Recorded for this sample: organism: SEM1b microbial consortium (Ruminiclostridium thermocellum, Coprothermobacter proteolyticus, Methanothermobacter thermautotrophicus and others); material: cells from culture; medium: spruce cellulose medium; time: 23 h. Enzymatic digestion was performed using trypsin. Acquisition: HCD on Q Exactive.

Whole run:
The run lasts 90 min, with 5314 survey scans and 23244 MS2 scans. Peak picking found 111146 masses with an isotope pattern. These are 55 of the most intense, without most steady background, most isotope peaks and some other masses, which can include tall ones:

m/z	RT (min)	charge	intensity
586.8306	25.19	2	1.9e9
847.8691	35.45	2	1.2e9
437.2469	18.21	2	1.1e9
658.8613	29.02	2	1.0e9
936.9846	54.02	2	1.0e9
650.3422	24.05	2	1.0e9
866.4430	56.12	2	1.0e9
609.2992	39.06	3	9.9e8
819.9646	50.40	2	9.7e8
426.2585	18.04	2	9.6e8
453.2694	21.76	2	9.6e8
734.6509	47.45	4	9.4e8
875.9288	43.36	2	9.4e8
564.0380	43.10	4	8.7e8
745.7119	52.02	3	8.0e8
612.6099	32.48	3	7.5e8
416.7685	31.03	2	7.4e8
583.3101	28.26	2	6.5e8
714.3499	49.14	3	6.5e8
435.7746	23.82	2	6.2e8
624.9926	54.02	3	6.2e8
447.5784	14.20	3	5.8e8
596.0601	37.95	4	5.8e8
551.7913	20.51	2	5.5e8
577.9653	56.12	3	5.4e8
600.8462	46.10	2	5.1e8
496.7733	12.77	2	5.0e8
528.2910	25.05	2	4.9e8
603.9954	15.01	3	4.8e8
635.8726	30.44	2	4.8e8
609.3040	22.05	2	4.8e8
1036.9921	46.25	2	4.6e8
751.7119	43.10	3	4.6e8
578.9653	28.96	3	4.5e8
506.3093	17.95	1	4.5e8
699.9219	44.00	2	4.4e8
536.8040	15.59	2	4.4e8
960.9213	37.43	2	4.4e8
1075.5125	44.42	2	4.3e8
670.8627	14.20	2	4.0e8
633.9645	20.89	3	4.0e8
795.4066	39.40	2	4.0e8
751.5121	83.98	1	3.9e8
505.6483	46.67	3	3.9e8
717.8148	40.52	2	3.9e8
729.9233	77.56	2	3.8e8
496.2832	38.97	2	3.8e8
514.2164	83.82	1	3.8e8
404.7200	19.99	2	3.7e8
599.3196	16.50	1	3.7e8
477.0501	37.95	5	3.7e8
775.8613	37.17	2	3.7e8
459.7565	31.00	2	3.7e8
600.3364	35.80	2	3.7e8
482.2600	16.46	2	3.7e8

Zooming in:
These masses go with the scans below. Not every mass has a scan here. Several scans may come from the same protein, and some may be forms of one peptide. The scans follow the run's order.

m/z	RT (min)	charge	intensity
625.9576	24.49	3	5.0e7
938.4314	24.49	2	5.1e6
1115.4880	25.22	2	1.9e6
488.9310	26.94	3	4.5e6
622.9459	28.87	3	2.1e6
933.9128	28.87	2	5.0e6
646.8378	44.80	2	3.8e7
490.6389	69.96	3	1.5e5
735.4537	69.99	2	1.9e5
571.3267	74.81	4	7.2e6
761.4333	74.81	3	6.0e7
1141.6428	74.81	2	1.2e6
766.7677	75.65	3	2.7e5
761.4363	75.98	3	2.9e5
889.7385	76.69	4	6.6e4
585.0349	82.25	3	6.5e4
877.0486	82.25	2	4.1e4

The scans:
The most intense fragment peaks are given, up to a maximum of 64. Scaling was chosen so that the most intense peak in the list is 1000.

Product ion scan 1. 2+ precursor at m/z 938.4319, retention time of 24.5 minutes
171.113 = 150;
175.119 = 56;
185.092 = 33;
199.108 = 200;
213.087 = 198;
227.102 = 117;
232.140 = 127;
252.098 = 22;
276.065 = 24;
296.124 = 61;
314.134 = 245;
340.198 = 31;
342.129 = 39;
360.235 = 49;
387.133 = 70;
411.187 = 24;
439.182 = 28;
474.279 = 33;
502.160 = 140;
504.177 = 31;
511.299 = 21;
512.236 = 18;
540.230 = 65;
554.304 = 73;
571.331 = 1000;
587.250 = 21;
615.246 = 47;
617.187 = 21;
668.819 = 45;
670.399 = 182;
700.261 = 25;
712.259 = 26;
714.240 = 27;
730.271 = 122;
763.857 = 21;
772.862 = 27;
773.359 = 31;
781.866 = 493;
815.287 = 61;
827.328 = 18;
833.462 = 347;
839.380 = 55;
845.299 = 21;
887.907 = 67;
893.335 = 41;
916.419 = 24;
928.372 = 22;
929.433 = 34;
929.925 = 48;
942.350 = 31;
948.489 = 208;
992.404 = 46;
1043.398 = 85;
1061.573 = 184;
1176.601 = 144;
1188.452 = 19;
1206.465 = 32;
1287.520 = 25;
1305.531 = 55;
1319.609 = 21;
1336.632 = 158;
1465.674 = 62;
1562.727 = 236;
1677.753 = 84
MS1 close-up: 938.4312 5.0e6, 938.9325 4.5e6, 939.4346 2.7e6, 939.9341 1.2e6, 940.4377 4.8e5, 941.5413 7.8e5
Fragment assignments:
- 171.113: a2
- 175.119: y1
- 185.092: int. PD-CO
- 199.108: b2
- 213.087: int. PD
- 227.102: int. PE
- 232.140: y2
- 276.065: int. C[Carbamidomethyl]D
- 296.124: b3-H2O
- 314.134: b3
- 340.198: int. PNK
- 342.129: int. DPE
- 360.235: y3
- 387.133: int. PEC[Carbamidomethyl]
- 411.187: b4
- 439.182: int. PDPE
- 474.279: y4
- 502.160: int. DPEC[Carbamidomethyl]
- 504.177: int. C[Carbamidomethyl]DLD
- 512.236: a5
- 540.230: b5
- 554.304: y5-NH3
- 571.331: y5
- 615.246: int. PEC[Carbamidomethyl]DL
- 668.819: y11²⁺
- 670.399: y6
- 700.261: b6
- 714.240: int. PDPEC[Carbamidomethyl]D
- 730.271: int. PEC[Carbamidomethyl]DLD
- 772.862: y13-H2O²⁺
- 773.359: y13-NH3²⁺
- 781.866: y13²⁺
- 815.287: b7
- 833.462: y7
- 839.380: y14²⁺
- 887.907: y15²⁺
- 928.372: b8
- 929.433: prec-H2O²⁺
- 929.925: prec-NH3²⁺
- 948.489: y8
- 1043.398: b9
- 1061.573: y9
- 1176.601: y10
- 1188.452: b10-H2O
- 1206.465: b10
- 1287.520: b11-H2O
- 1305.531: b11
- 1319.609: y11-NH3
- 1336.632: y11
- 1465.674: y12
- 1562.727: y13
- 1677.753: y14
Interpretation: TPDPEC[Carbamidomethyl]DLDYVPNKGR
Match probability: 99%

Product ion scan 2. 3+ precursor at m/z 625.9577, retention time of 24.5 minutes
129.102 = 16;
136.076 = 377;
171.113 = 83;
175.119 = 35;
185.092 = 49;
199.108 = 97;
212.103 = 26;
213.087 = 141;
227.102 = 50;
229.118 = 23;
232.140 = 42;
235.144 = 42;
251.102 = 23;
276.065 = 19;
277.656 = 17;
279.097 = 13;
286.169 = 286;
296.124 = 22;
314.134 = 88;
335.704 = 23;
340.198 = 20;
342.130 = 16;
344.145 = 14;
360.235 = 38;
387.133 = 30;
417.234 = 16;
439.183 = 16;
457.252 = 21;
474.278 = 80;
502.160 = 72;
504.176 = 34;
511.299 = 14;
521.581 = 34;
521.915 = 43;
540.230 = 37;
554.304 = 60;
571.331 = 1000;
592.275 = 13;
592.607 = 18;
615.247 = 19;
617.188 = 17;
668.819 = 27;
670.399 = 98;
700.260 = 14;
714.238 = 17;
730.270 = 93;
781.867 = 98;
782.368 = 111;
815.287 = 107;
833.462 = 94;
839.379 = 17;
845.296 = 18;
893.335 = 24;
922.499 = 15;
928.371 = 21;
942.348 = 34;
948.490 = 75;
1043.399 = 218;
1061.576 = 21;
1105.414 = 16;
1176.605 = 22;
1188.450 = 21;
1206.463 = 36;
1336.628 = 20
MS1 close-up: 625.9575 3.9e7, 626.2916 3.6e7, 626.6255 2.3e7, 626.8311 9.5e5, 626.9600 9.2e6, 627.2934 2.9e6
Same neutral mass as scan 1, at another charge and at about the same time. Shared peaks include that scan's y7, y8, y9, y10, y11, y11²⁺, y13²⁺ and y14²⁺.
Fragment assignments:
- 136.076: imm. Y
- 171.113: a2
- 175.119: y1
- 185.092: int. PD-CO
- 199.108: b2
- 212.103: int. PN
- 213.087: int. PD
- 227.102: int. PE
- 229.118: int. DL
- 232.140: y2
- 251.102: int. DY-CO
- 276.065: int. C[Carbamidomethyl]D
- 277.656: y5-NH3²⁺
- 279.097: int. DY
- 286.169: y5²⁺
- 296.124: b3-H2O
- 314.134: b3
- 335.704: y6²⁺
- 340.198: int. PNK
- 342.130: int. DPE
- 344.145: int. DLD
- 360.235: y3
- 387.133: int. PEC[Carbamidomethyl]
- 417.234: y7²⁺
- 439.183: int. PDPE
- 457.252: y4-NH3
- 474.278: y4
- 502.160: int. DPEC[Carbamidomethyl]
- 504.176: int. C[Carbamidomethyl]DLD
- 521.581: y13³⁺
- 521.915: y13³⁺ isotope
- 540.230: b5
- 554.304: y5-NH3
- 571.331: y5
- 592.275: y15³⁺
- 592.607: y15³⁺ isotope
- 615.247: int. PEC[Carbamidomethyl]DL
- 668.819: y11²⁺
- 670.399: y6
- 700.260: b6
- 714.238: int. PDPEC[Carbamidomethyl]D
- 730.270: int. PEC[Carbamidomethyl]DLD
- 781.867: y13²⁺
- 782.368: y13²⁺ isotope
- 815.287: b7
- 833.462: y7
- 839.379: y14²⁺
- 928.371: b8
- 948.490: y8
- 1043.399: b9
- 1061.576: y9
- 1176.605: y10
- 1188.450: b10-H2O
- 1206.463: b10
- 1336.628: y11
Interpretation: TPDPEC[Carbamidomethyl]DLDYVPNKGR
Match probability: 99%

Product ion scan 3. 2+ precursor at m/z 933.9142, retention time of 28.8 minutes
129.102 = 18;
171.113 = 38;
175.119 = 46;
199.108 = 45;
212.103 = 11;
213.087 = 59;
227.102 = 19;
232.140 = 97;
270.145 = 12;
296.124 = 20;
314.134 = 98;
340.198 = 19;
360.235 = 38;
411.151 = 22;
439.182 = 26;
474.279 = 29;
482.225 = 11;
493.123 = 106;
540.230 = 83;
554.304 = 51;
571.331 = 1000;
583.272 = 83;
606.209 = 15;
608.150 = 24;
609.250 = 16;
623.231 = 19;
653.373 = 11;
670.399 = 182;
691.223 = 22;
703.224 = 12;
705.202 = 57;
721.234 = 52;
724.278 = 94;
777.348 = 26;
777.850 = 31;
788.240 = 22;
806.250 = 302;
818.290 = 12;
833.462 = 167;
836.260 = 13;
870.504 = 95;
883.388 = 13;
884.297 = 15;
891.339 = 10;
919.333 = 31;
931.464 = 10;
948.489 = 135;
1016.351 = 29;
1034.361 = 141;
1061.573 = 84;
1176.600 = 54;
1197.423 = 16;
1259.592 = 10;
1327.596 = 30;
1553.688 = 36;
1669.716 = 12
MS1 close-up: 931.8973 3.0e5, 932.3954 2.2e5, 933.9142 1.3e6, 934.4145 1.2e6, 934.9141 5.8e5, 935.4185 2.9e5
Relative to scan 1, this peptide measures about 9.04 Da lighter. The peaks in common include that scan's y3, y4, y5, y6, y7, y8, y9 and y10. Moved by the same mass: that scan's b6 to 691.223, b7 to 806.250, b8 to 919.333, b9 to 1034.361, b10 to 1197.423.
Fragment assignments:
- 171.113: a2
- 175.119: y1
- 199.108: b2
- 212.103: int. PN
- 213.087: int. PD
- 227.102: int. PE
- 232.140: y2
- 296.124: b3-H2O
- 314.134: b3
- 340.198: int. PNK
- 360.235: y3
- 439.182: int. PDPE
- 474.279: y4
- 493.123: int. DPEC[Trioxidation]
- 540.230: b5
- 554.304: y5-NH3
- 571.331: y5
- 606.209: int. PEC[Trioxidation]DL
- 653.373: y6-NH3
- 670.399: y6
- 691.223: b6
- 705.202: int. PDPEC[Trioxidation]D
- 721.234: int. PEC[Trioxidation]DLD
- 777.348: y13²⁺
- 777.850: y13²⁺ isotope
- 788.240: b7-H2O
- 806.250: b7
- 833.462: y7
- 883.388: y15²⁺
- 891.339: a8
- 919.333: b8
- 931.464: y8-NH3
- 948.489: y8
- 1016.351: b9-H2O
- 1034.361: b9
- 1061.573: y9
- 1176.600: y10
- 1197.423: b10
- 1327.596: y11
- 1553.688: y13
Interpretation: TPDPEC[Trioxidation]DLDYVPNKGR
Match probability: 90%

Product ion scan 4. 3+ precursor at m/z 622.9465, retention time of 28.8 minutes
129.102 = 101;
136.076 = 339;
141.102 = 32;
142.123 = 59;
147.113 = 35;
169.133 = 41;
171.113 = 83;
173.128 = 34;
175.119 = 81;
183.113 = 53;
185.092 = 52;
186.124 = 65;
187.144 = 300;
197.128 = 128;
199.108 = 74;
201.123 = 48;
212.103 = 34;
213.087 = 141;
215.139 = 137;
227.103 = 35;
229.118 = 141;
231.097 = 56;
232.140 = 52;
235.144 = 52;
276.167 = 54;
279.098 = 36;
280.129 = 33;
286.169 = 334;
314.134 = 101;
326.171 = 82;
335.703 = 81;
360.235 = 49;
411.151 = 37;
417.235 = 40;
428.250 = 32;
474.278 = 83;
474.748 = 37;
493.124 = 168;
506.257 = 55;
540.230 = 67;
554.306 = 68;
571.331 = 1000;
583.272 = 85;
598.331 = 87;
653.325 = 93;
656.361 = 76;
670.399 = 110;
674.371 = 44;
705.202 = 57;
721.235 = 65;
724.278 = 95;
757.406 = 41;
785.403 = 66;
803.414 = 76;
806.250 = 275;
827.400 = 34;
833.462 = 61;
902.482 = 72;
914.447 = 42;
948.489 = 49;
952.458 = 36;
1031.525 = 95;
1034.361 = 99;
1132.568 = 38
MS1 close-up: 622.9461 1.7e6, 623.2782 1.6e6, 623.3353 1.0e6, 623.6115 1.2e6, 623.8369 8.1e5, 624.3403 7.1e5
The same neutral mass as scan 3, at another charge and at about the same time. Recurring here: scan 3's y1, y2, y3, y4, y5, y6, y7 and y8.
Fragment assignments:
- 136.076: imm. Y
- 169.133: int. VP-CO
- 171.113: a2
- 175.119: y1
- 185.092: int. PD-CO
- 186.124: int. KG
- 197.128: int. VP
- 199.108: b2
- 201.123: int. DL-CO
- 212.103: int. PN
- 213.087: int. PD
- 227.103: int. PE
- 229.118: int. DL
- 232.140: y2
- 279.098: int. DY
- 286.169: y5²⁺
- 314.134: b3
- 335.703: y6²⁺
- 360.235: y3
- 417.235: y7²⁺
- 474.278: y4
- 474.748: y8²⁺
- 493.124: int. DPEC[Trioxidation]
- 540.230: b5
- 554.306: y5-NH3
- 571.331: y5
- 670.399: y6
- 705.202: int. PDPEC[Trioxidation]D
- 721.235: int. PEC[Trioxidation]DLD
- 806.250: b7
- 833.462: y7
- 948.489: y8
- 1034.361: b9
Interpretation: TPDPEC[Trioxidation]DLDYVPNKGR
Match probability: 85%

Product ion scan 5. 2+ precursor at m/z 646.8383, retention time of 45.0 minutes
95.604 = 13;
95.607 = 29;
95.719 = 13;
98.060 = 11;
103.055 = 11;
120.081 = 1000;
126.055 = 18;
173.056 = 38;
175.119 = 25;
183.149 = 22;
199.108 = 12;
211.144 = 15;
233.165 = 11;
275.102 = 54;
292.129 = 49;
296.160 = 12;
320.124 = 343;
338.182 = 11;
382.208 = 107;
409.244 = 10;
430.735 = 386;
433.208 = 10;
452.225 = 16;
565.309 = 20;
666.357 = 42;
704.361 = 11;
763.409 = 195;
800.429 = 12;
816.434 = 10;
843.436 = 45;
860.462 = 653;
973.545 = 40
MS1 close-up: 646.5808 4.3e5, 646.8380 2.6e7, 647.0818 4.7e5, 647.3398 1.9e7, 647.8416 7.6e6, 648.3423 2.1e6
Fragment assignments:
- 120.081: imm. F
- 173.056: b2
- 175.119: y1
- 183.149: int. LP-CO
- 199.108: int. PT
- 211.144: int. LP
- 292.129: a3
- 296.160: int. PPT
- 320.124: b3
- 338.182: y2
- 382.208: y6²⁺
- 409.244: int. LPPT
- 430.735: y7²⁺
- 433.208: b4
- 452.225: y3
- 565.309: y4
- 666.357: y5
- 763.409: y6
- 843.436: y7-NH3
- 860.462: y7
- 973.545: y8
Interpretation: DGFLPPTINYR
Match probability: 99%

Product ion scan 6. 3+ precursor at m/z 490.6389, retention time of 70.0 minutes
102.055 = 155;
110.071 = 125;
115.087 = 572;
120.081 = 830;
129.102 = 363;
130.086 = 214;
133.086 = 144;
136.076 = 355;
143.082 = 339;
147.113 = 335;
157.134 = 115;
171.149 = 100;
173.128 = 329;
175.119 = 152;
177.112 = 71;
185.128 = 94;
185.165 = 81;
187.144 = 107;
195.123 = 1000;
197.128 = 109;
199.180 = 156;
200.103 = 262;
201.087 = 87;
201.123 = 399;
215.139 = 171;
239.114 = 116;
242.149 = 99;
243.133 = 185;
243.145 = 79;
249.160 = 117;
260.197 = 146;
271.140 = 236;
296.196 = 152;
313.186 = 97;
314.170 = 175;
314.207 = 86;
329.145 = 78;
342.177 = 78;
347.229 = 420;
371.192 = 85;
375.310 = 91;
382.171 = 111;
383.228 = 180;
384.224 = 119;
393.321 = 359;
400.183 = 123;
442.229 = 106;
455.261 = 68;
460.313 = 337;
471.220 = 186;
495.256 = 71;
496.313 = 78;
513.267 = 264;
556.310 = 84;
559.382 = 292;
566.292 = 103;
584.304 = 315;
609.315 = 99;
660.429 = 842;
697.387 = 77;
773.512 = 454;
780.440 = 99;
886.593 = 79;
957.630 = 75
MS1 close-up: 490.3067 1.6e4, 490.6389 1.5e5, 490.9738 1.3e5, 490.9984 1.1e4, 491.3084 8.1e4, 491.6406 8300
Fragment assignments:
- 102.055: imm. E
- 115.087: a2
- 129.102: y1-H2O
- 130.086: y1-NH3
- 143.082: b2
- 147.113: y1
- 157.134: int. AI-CO
- 173.128: int. TV-CO
- 185.128: int. AI
- 187.144: int. IT-CO
- 197.128: int. IT-H2O
- 200.103: b3
- 201.087: int. EA
- 201.123: int. TV
- 215.139: int. IT
- 242.149: int. GAI
- 243.133: int. IE
- 243.145: a4
- 260.197: y2
- 271.140: b4
- 296.196: int. ITV-H2O
- 313.186: int. AGAI
- 314.170: int. AIE
- 314.207: int. ITV
- 347.229: y3
- 371.192: int. GAIE
- 384.224: b5
- 460.313: y4
- 495.256: b6-H2O
- 513.267: b6
- 556.310: a7
- 559.382: y5
- 566.292: b7-H2O
- 584.304: b7
- 660.429: y6
- 697.387: b8
- 773.512: y7
- 886.593: y8
- 957.630: y9
Interpretation: AAGAIEAIITVLSIK
Match probability: 99%

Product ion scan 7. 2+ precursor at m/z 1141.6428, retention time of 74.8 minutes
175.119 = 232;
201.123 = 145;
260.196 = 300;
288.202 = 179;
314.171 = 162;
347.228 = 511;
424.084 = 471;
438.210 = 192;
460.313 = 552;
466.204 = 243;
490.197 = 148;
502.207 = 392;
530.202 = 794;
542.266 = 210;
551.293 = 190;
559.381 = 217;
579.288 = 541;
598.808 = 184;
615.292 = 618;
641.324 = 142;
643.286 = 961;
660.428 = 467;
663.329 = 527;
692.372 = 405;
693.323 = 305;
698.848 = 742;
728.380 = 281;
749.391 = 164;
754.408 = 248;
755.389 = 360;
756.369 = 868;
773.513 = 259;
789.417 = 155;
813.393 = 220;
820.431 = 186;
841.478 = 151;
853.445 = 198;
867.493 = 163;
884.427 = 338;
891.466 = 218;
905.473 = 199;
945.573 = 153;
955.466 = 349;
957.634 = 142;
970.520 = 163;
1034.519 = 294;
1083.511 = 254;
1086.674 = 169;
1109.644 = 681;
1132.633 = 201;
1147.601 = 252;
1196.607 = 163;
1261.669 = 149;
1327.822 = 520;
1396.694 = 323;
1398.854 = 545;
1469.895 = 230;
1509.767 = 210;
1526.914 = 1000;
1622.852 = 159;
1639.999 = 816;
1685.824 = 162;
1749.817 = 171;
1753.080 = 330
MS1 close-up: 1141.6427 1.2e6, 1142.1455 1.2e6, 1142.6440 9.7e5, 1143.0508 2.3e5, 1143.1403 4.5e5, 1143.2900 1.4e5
Relative to scan 6, this peptide measures about 812.38 Da heavier. Shared peaks include that scan's y2, y3, y4, y5, y6, y7 and y9. Moved by the same mass: that scan's b2 to 955.466 (b10 here), b5 to 1196.607 (b13 here), b7 to 1396.694 (b15 here), b8 to 1509.767 (b16 here).
Fragment assignments:
- 201.123: int. TV
- 260.196: y2
- 314.171: int. AIE
- 347.228: y3
- 460.313: y4
- 466.204: b5-CH4SO
- 502.207: a5
- 530.202: b5
- 542.266: b12²⁺
- 559.381: y5
- 579.288: b6-CH4SO
- 598.808: b13²⁺
- 615.292: a6
- 643.286: b6
- 660.428: y6
- 663.329: b14²⁺
- 692.372: b7-CH4SO
- 698.848: b15²⁺
- 728.380: a7
- 749.391: b8-CH4SO
- 755.389: b16²⁺
- 756.369: b7
- 773.513: y7
- 813.393: b8
- 820.431: b9-CH4SO
- 853.445: b18-H2O²⁺
- 884.427: b9
- 891.466: b10-CH4SO
- 945.573: y19²⁺
- 955.466: b10
- 957.634: y9
- 1086.674: y10
- 1109.644: prec-CH4SO²⁺
- 1132.633: prec-H2O²⁺
- 1196.607: b13
- 1327.822: y13
- 1396.694: b15
- 1398.854: y14
- 1469.895: y15
- 1509.767: b16
- 1526.914: y16
- 1622.852: b17
- 1639.999: y17
- 1753.080: y18
Interpretation: SM[Oxidation]TGHLLGAAGAIEAIITVLSIK
Match probability: 99%

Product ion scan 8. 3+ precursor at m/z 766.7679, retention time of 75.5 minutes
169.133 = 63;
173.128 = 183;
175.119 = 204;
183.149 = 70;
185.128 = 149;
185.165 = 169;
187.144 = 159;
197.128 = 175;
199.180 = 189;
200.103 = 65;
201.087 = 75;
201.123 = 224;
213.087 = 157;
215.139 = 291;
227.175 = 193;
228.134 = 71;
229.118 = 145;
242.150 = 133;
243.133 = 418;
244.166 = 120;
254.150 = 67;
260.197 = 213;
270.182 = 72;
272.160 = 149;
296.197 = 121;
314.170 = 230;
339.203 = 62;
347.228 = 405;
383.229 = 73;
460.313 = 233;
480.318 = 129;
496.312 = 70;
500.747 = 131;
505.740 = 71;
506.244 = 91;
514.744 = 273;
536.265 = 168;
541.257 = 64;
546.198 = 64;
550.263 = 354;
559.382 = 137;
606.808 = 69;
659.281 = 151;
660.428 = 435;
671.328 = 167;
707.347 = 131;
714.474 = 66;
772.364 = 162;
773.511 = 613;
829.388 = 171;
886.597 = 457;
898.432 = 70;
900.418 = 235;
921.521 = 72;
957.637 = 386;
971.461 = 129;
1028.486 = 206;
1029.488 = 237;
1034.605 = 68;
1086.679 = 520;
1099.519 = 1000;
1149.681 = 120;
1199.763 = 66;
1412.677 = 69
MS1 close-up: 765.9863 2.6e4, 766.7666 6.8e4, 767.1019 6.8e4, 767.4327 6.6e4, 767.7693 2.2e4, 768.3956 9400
Relative to scan 7, the neutral mass is about 16.01 Da heavier. The peaks in common include scan 7's y2, y3, y4, y5, y6, y7, y9 and y10. Moved by the same mass: scan 7's b6 to 659.281, b7 to 772.364, b8 to 829.388, b9 to 900.418, b10 to 971.461.
Fragment assignments:
- 173.128: int. TV-CO
- 185.128: int. AI
- 187.144: int. IT-CO
- 197.128: int. IT-H2O
- 199.180: int. LL-CO
- 200.103: int. GAA
- 201.087: int. EA
- 201.123: int. TV
- 215.139: int. IT
- 227.175: int. LL
- 242.150: int. LGA
- 243.133: int. IE
- 260.197: y2
- 314.170: int. AIE
- 347.228: y3
- 460.313: y4
- 505.740: b11-H2O²⁺
- 514.744: b11²⁺
- 541.257: b12-H2O²⁺
- 546.198: b5
- 550.263: b12²⁺
- 559.382: y5
- 606.808: b13²⁺
- 659.281: b6
- 660.428: y6
- 671.328: b14²⁺
- 772.364: b7
- 773.511: y7
- 829.388: b8
- 886.597: y8
- 900.418: b9
- 957.637: y9
- 971.461: b10
- 1028.486: b11
- 1029.488: b11 isotope
- 1086.679: y10
- 1099.519: b12
- 1199.763: y11
- 1412.677: b15
Interpretation: SM[Dioxidation]TGHLLGAAGAIEAIITVLSIK
Match probability: 80%

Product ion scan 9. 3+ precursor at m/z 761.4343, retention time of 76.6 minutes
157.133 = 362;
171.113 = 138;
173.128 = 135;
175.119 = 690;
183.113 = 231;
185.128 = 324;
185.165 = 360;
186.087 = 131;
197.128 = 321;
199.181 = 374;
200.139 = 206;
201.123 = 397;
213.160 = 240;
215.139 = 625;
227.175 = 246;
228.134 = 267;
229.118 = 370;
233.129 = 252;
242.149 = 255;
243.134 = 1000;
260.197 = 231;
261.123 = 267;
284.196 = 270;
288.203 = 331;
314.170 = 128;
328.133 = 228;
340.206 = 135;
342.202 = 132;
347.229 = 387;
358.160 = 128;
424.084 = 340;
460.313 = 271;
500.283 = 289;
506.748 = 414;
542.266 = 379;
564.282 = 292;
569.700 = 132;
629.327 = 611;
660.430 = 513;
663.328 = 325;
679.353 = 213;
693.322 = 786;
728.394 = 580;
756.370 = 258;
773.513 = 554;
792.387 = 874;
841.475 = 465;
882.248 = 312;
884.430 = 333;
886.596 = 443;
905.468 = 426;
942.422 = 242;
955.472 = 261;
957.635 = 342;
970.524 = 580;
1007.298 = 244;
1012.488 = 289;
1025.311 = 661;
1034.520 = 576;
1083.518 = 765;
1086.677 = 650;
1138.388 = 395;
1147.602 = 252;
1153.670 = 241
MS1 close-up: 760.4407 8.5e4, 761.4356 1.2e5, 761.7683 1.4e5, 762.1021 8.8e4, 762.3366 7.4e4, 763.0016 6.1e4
Same neutral mass as scan 7, in a different charge state, but 2 min later. Shared peaks include scan 7's b14²⁺, y2, y3, y4, y6, y7, y9 and y10.
Fragment assignments:
- 242.149: int. LGA
- 260.197: y2
- 284.196: int. LLG
- 314.170: int. AIE
- 347.229: y3
- 460.313: y4
- 506.748: b11²⁺
- 542.266: b12²⁺
- 660.430: y6
- 663.328: b14²⁺
- 756.370: b7
- 773.513: y7
- 884.430: b9
- 886.596: y8
- 955.472: b10
- 957.635: y9
- 1012.488: b11
- 1083.518: b12
- 1086.677: y10
Interpretation: SM[Oxidation]TGHLLGAAGAIEAIITVLSIK
Match probability: 98%

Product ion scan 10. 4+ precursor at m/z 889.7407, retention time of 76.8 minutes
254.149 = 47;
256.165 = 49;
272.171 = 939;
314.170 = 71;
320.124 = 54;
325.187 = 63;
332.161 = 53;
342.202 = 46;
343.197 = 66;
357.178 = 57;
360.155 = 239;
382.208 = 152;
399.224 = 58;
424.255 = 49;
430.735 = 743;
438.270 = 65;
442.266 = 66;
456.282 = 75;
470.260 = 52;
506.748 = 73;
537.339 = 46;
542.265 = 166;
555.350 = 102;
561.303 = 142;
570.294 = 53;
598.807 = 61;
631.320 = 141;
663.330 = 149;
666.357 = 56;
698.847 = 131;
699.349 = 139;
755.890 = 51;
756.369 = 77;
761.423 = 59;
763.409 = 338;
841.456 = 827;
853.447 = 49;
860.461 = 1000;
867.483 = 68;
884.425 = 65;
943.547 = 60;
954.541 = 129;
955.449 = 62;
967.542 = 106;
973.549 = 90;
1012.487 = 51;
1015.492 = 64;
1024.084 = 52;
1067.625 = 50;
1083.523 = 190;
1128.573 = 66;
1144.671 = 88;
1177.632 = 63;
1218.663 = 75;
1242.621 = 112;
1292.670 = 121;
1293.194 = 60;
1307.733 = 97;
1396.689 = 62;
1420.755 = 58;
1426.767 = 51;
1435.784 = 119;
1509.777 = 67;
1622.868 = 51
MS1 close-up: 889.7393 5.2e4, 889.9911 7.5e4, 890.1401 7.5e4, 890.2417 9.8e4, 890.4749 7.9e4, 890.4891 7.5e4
Compared with scan 9, this peptide measures about 1273.65 Da heavier. Recurring here: scan 9's b7, b9, b11, b11²⁺, b12, b12²⁺ and b14²⁺.
Fragment assignments:
- 314.170: int. AIE
- 320.124: int. DGF
- 382.208: y6²⁺
- 430.735: y7²⁺
- 506.748: b11²⁺
- 542.265: b12²⁺
- 598.807: b13²⁺
- 663.330: b14²⁺
- 666.357: y5
- 698.847: b15²⁺
- 699.349: b15²⁺ isotope
- 756.369: b7
- 763.409: y6
- 853.447: b18-H2O²⁺
- 860.461: y7
- 867.483: y15²⁺
- 884.425: b9
- 967.542: y17²⁺
- 973.549: y8
- 1012.487: b11
- 1024.084: y18²⁺
- 1083.523: b12
- 1177.632: y10
- 1218.663: b25²⁺
- 1292.670: y11
- 1396.689: b15
- 1420.755: y12
- 1509.777: b16
- 1622.868: b17
Interpretation: SM[Oxidation]TGHLLGAAGAIEAIITVLSIKDGFLPPTINYR
Match probability: 99%
Apparently also in the isolation window: AIASLVSDEELNPDFILPLPFDPR/3 at m/z 890.14, with b3 256.165, y2 272.171, b4 343.197, b5 456.282, b6 555.350, y5 631.320, y7 841.456, y8 954.541, b10 1015.492, y9 1067.625, b11 1128.573, b12 1242.621, y12 1426.767

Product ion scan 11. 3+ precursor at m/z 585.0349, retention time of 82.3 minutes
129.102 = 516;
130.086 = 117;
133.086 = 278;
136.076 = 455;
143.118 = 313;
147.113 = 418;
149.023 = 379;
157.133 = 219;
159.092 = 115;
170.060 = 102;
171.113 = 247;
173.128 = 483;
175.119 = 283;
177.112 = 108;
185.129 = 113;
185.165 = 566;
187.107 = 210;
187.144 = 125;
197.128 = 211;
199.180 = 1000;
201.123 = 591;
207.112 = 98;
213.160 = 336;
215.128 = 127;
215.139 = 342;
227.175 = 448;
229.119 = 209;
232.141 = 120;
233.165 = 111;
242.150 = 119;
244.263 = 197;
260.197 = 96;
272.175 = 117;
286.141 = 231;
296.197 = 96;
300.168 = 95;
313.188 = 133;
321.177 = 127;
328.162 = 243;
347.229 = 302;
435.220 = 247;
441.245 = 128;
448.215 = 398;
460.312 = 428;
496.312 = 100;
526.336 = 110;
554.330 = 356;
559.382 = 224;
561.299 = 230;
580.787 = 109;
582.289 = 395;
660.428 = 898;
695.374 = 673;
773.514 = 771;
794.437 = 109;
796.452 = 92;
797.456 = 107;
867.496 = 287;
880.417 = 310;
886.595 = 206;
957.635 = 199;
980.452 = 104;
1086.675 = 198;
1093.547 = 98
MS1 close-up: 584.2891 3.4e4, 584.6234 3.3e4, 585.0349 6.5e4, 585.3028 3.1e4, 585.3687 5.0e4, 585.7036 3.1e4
Compared with scan 6, this peptide measures about 283.19 Da heavier. Recurring here: scan 6's y2, y3, y4, y5, y6, y7, y8 and y9. Moved by the same mass: scan 6's b4 to 554.330 (b7 here), b6 to 796.452 (b9 here), b7 to 867.496 (b10 here).
Fragment assignments:
- 129.102: y1-H2O
- 130.086: y1-NH3
- 147.113: y1
- 199.180: a2
- 227.175: b2
- 242.150: int. LGA
- 260.197: y2
- 313.188: int. LGAA
- 347.229: y3
- 460.312: y4
- 526.336: a7
- 554.330: b7
- 559.382: y5
- 660.428: y6
- 773.514: y7
- 796.452: b9
- 867.496: b10
- 886.595: y8
- 957.635: y9
- 1086.675: y10
Interpretation: LLGAAGAIEAIITVLSIK
Match probability: 99%

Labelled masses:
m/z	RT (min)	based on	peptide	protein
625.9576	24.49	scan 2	TPDPEC[Carbamidomethyl]DLDYVPNKGR	3-oxoacyl-[acyl-carrier-protein] synthase 2 (A3DDY7)
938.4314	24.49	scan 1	TPDPEC[Carbamidomethyl]DLDYVPNKGR	3-oxoacyl-[acyl-carrier-protein] synthase 2 (A3DDY7)
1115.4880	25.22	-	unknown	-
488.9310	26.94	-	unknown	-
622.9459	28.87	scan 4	TPDPEC[Trioxidation]DLDYVPNKGR	3-oxoacyl-[acyl-carrier-protein] synthase 2 (A3DDY7)
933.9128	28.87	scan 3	TPDPEC[Trioxidation]DLDYVPNKGR	3-oxoacyl-[acyl-carrier-protein] synthase 2 (A3DDY7)
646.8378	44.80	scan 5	DGFLPPTINYR	3-oxoacyl-[acyl-carrier-protein] synthase 2 (A3DDY7)
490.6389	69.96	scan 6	AAGAIEAIITVLSIK	3-oxoacyl-[acyl-carrier-protein] synthase 2 (A3DDY7)
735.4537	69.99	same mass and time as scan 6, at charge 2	AAGAIEAIITVLSIK	3-oxoacyl-[acyl-carrier-protein] synthase 2 (A3DDY7)
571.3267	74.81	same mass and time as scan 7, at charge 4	SM[Oxidation]TGHLLGAAGAIEAIITVLSIK	3-oxoacyl-[acyl-carrier-protein] synthase 2 (A3DDY7)
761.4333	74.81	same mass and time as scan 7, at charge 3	SM[Oxidation]TGHLLGAAGAIEAIITVLSIK	3-oxoacyl-[acyl-carrier-protein] synthase 2 (A3DDY7)
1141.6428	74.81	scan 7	SM[Oxidation]TGHLLGAAGAIEAIITVLSIK	3-oxoacyl-[acyl-carrier-protein] synthase 2 (A3DDY7)
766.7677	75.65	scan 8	SM[Dioxidation]TGHLLGAAGAIEAIITVLSIK (uncertain)	3-oxoacyl-[acyl-carrier-protein] synthase 2 (A3DDY7), if the peptide is right
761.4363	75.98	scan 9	SM[Oxidation]TGHLLGAAGAIEAIITVLSIK	3-oxoacyl-[acyl-carrier-protein] synthase 2 (A3DDY7)
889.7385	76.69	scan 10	SM[Oxidation]TGHLLGAAGAIEAIITVLSIKDGFLPPTINYR	3-oxoacyl-[acyl-carrier-protein] synthase 2 (A3DDY7)
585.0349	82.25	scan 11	LLGAAGAIEAIITVLSIK	3-oxoacyl-[acyl-carrier-protein] synthase 2 (A3DDY7)
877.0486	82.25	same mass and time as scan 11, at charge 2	LLGAAGAIEAIITVLSIK	3-oxoacyl-[acyl-carrier-protein] synthase 2 (A3DDY7)

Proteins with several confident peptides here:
- Scans 1, 2, 3, 4, 5, 6, 7, 9, 10 and 11: 6 peptides of 3-oxoacyl-[acyl-carrier-protein] synthase 2 (Cthe_0932, A3DDY7, Acetivibrio thermocellus). These scans cover residues 335-384 of its 411 residues. Scan 8 may belong here too.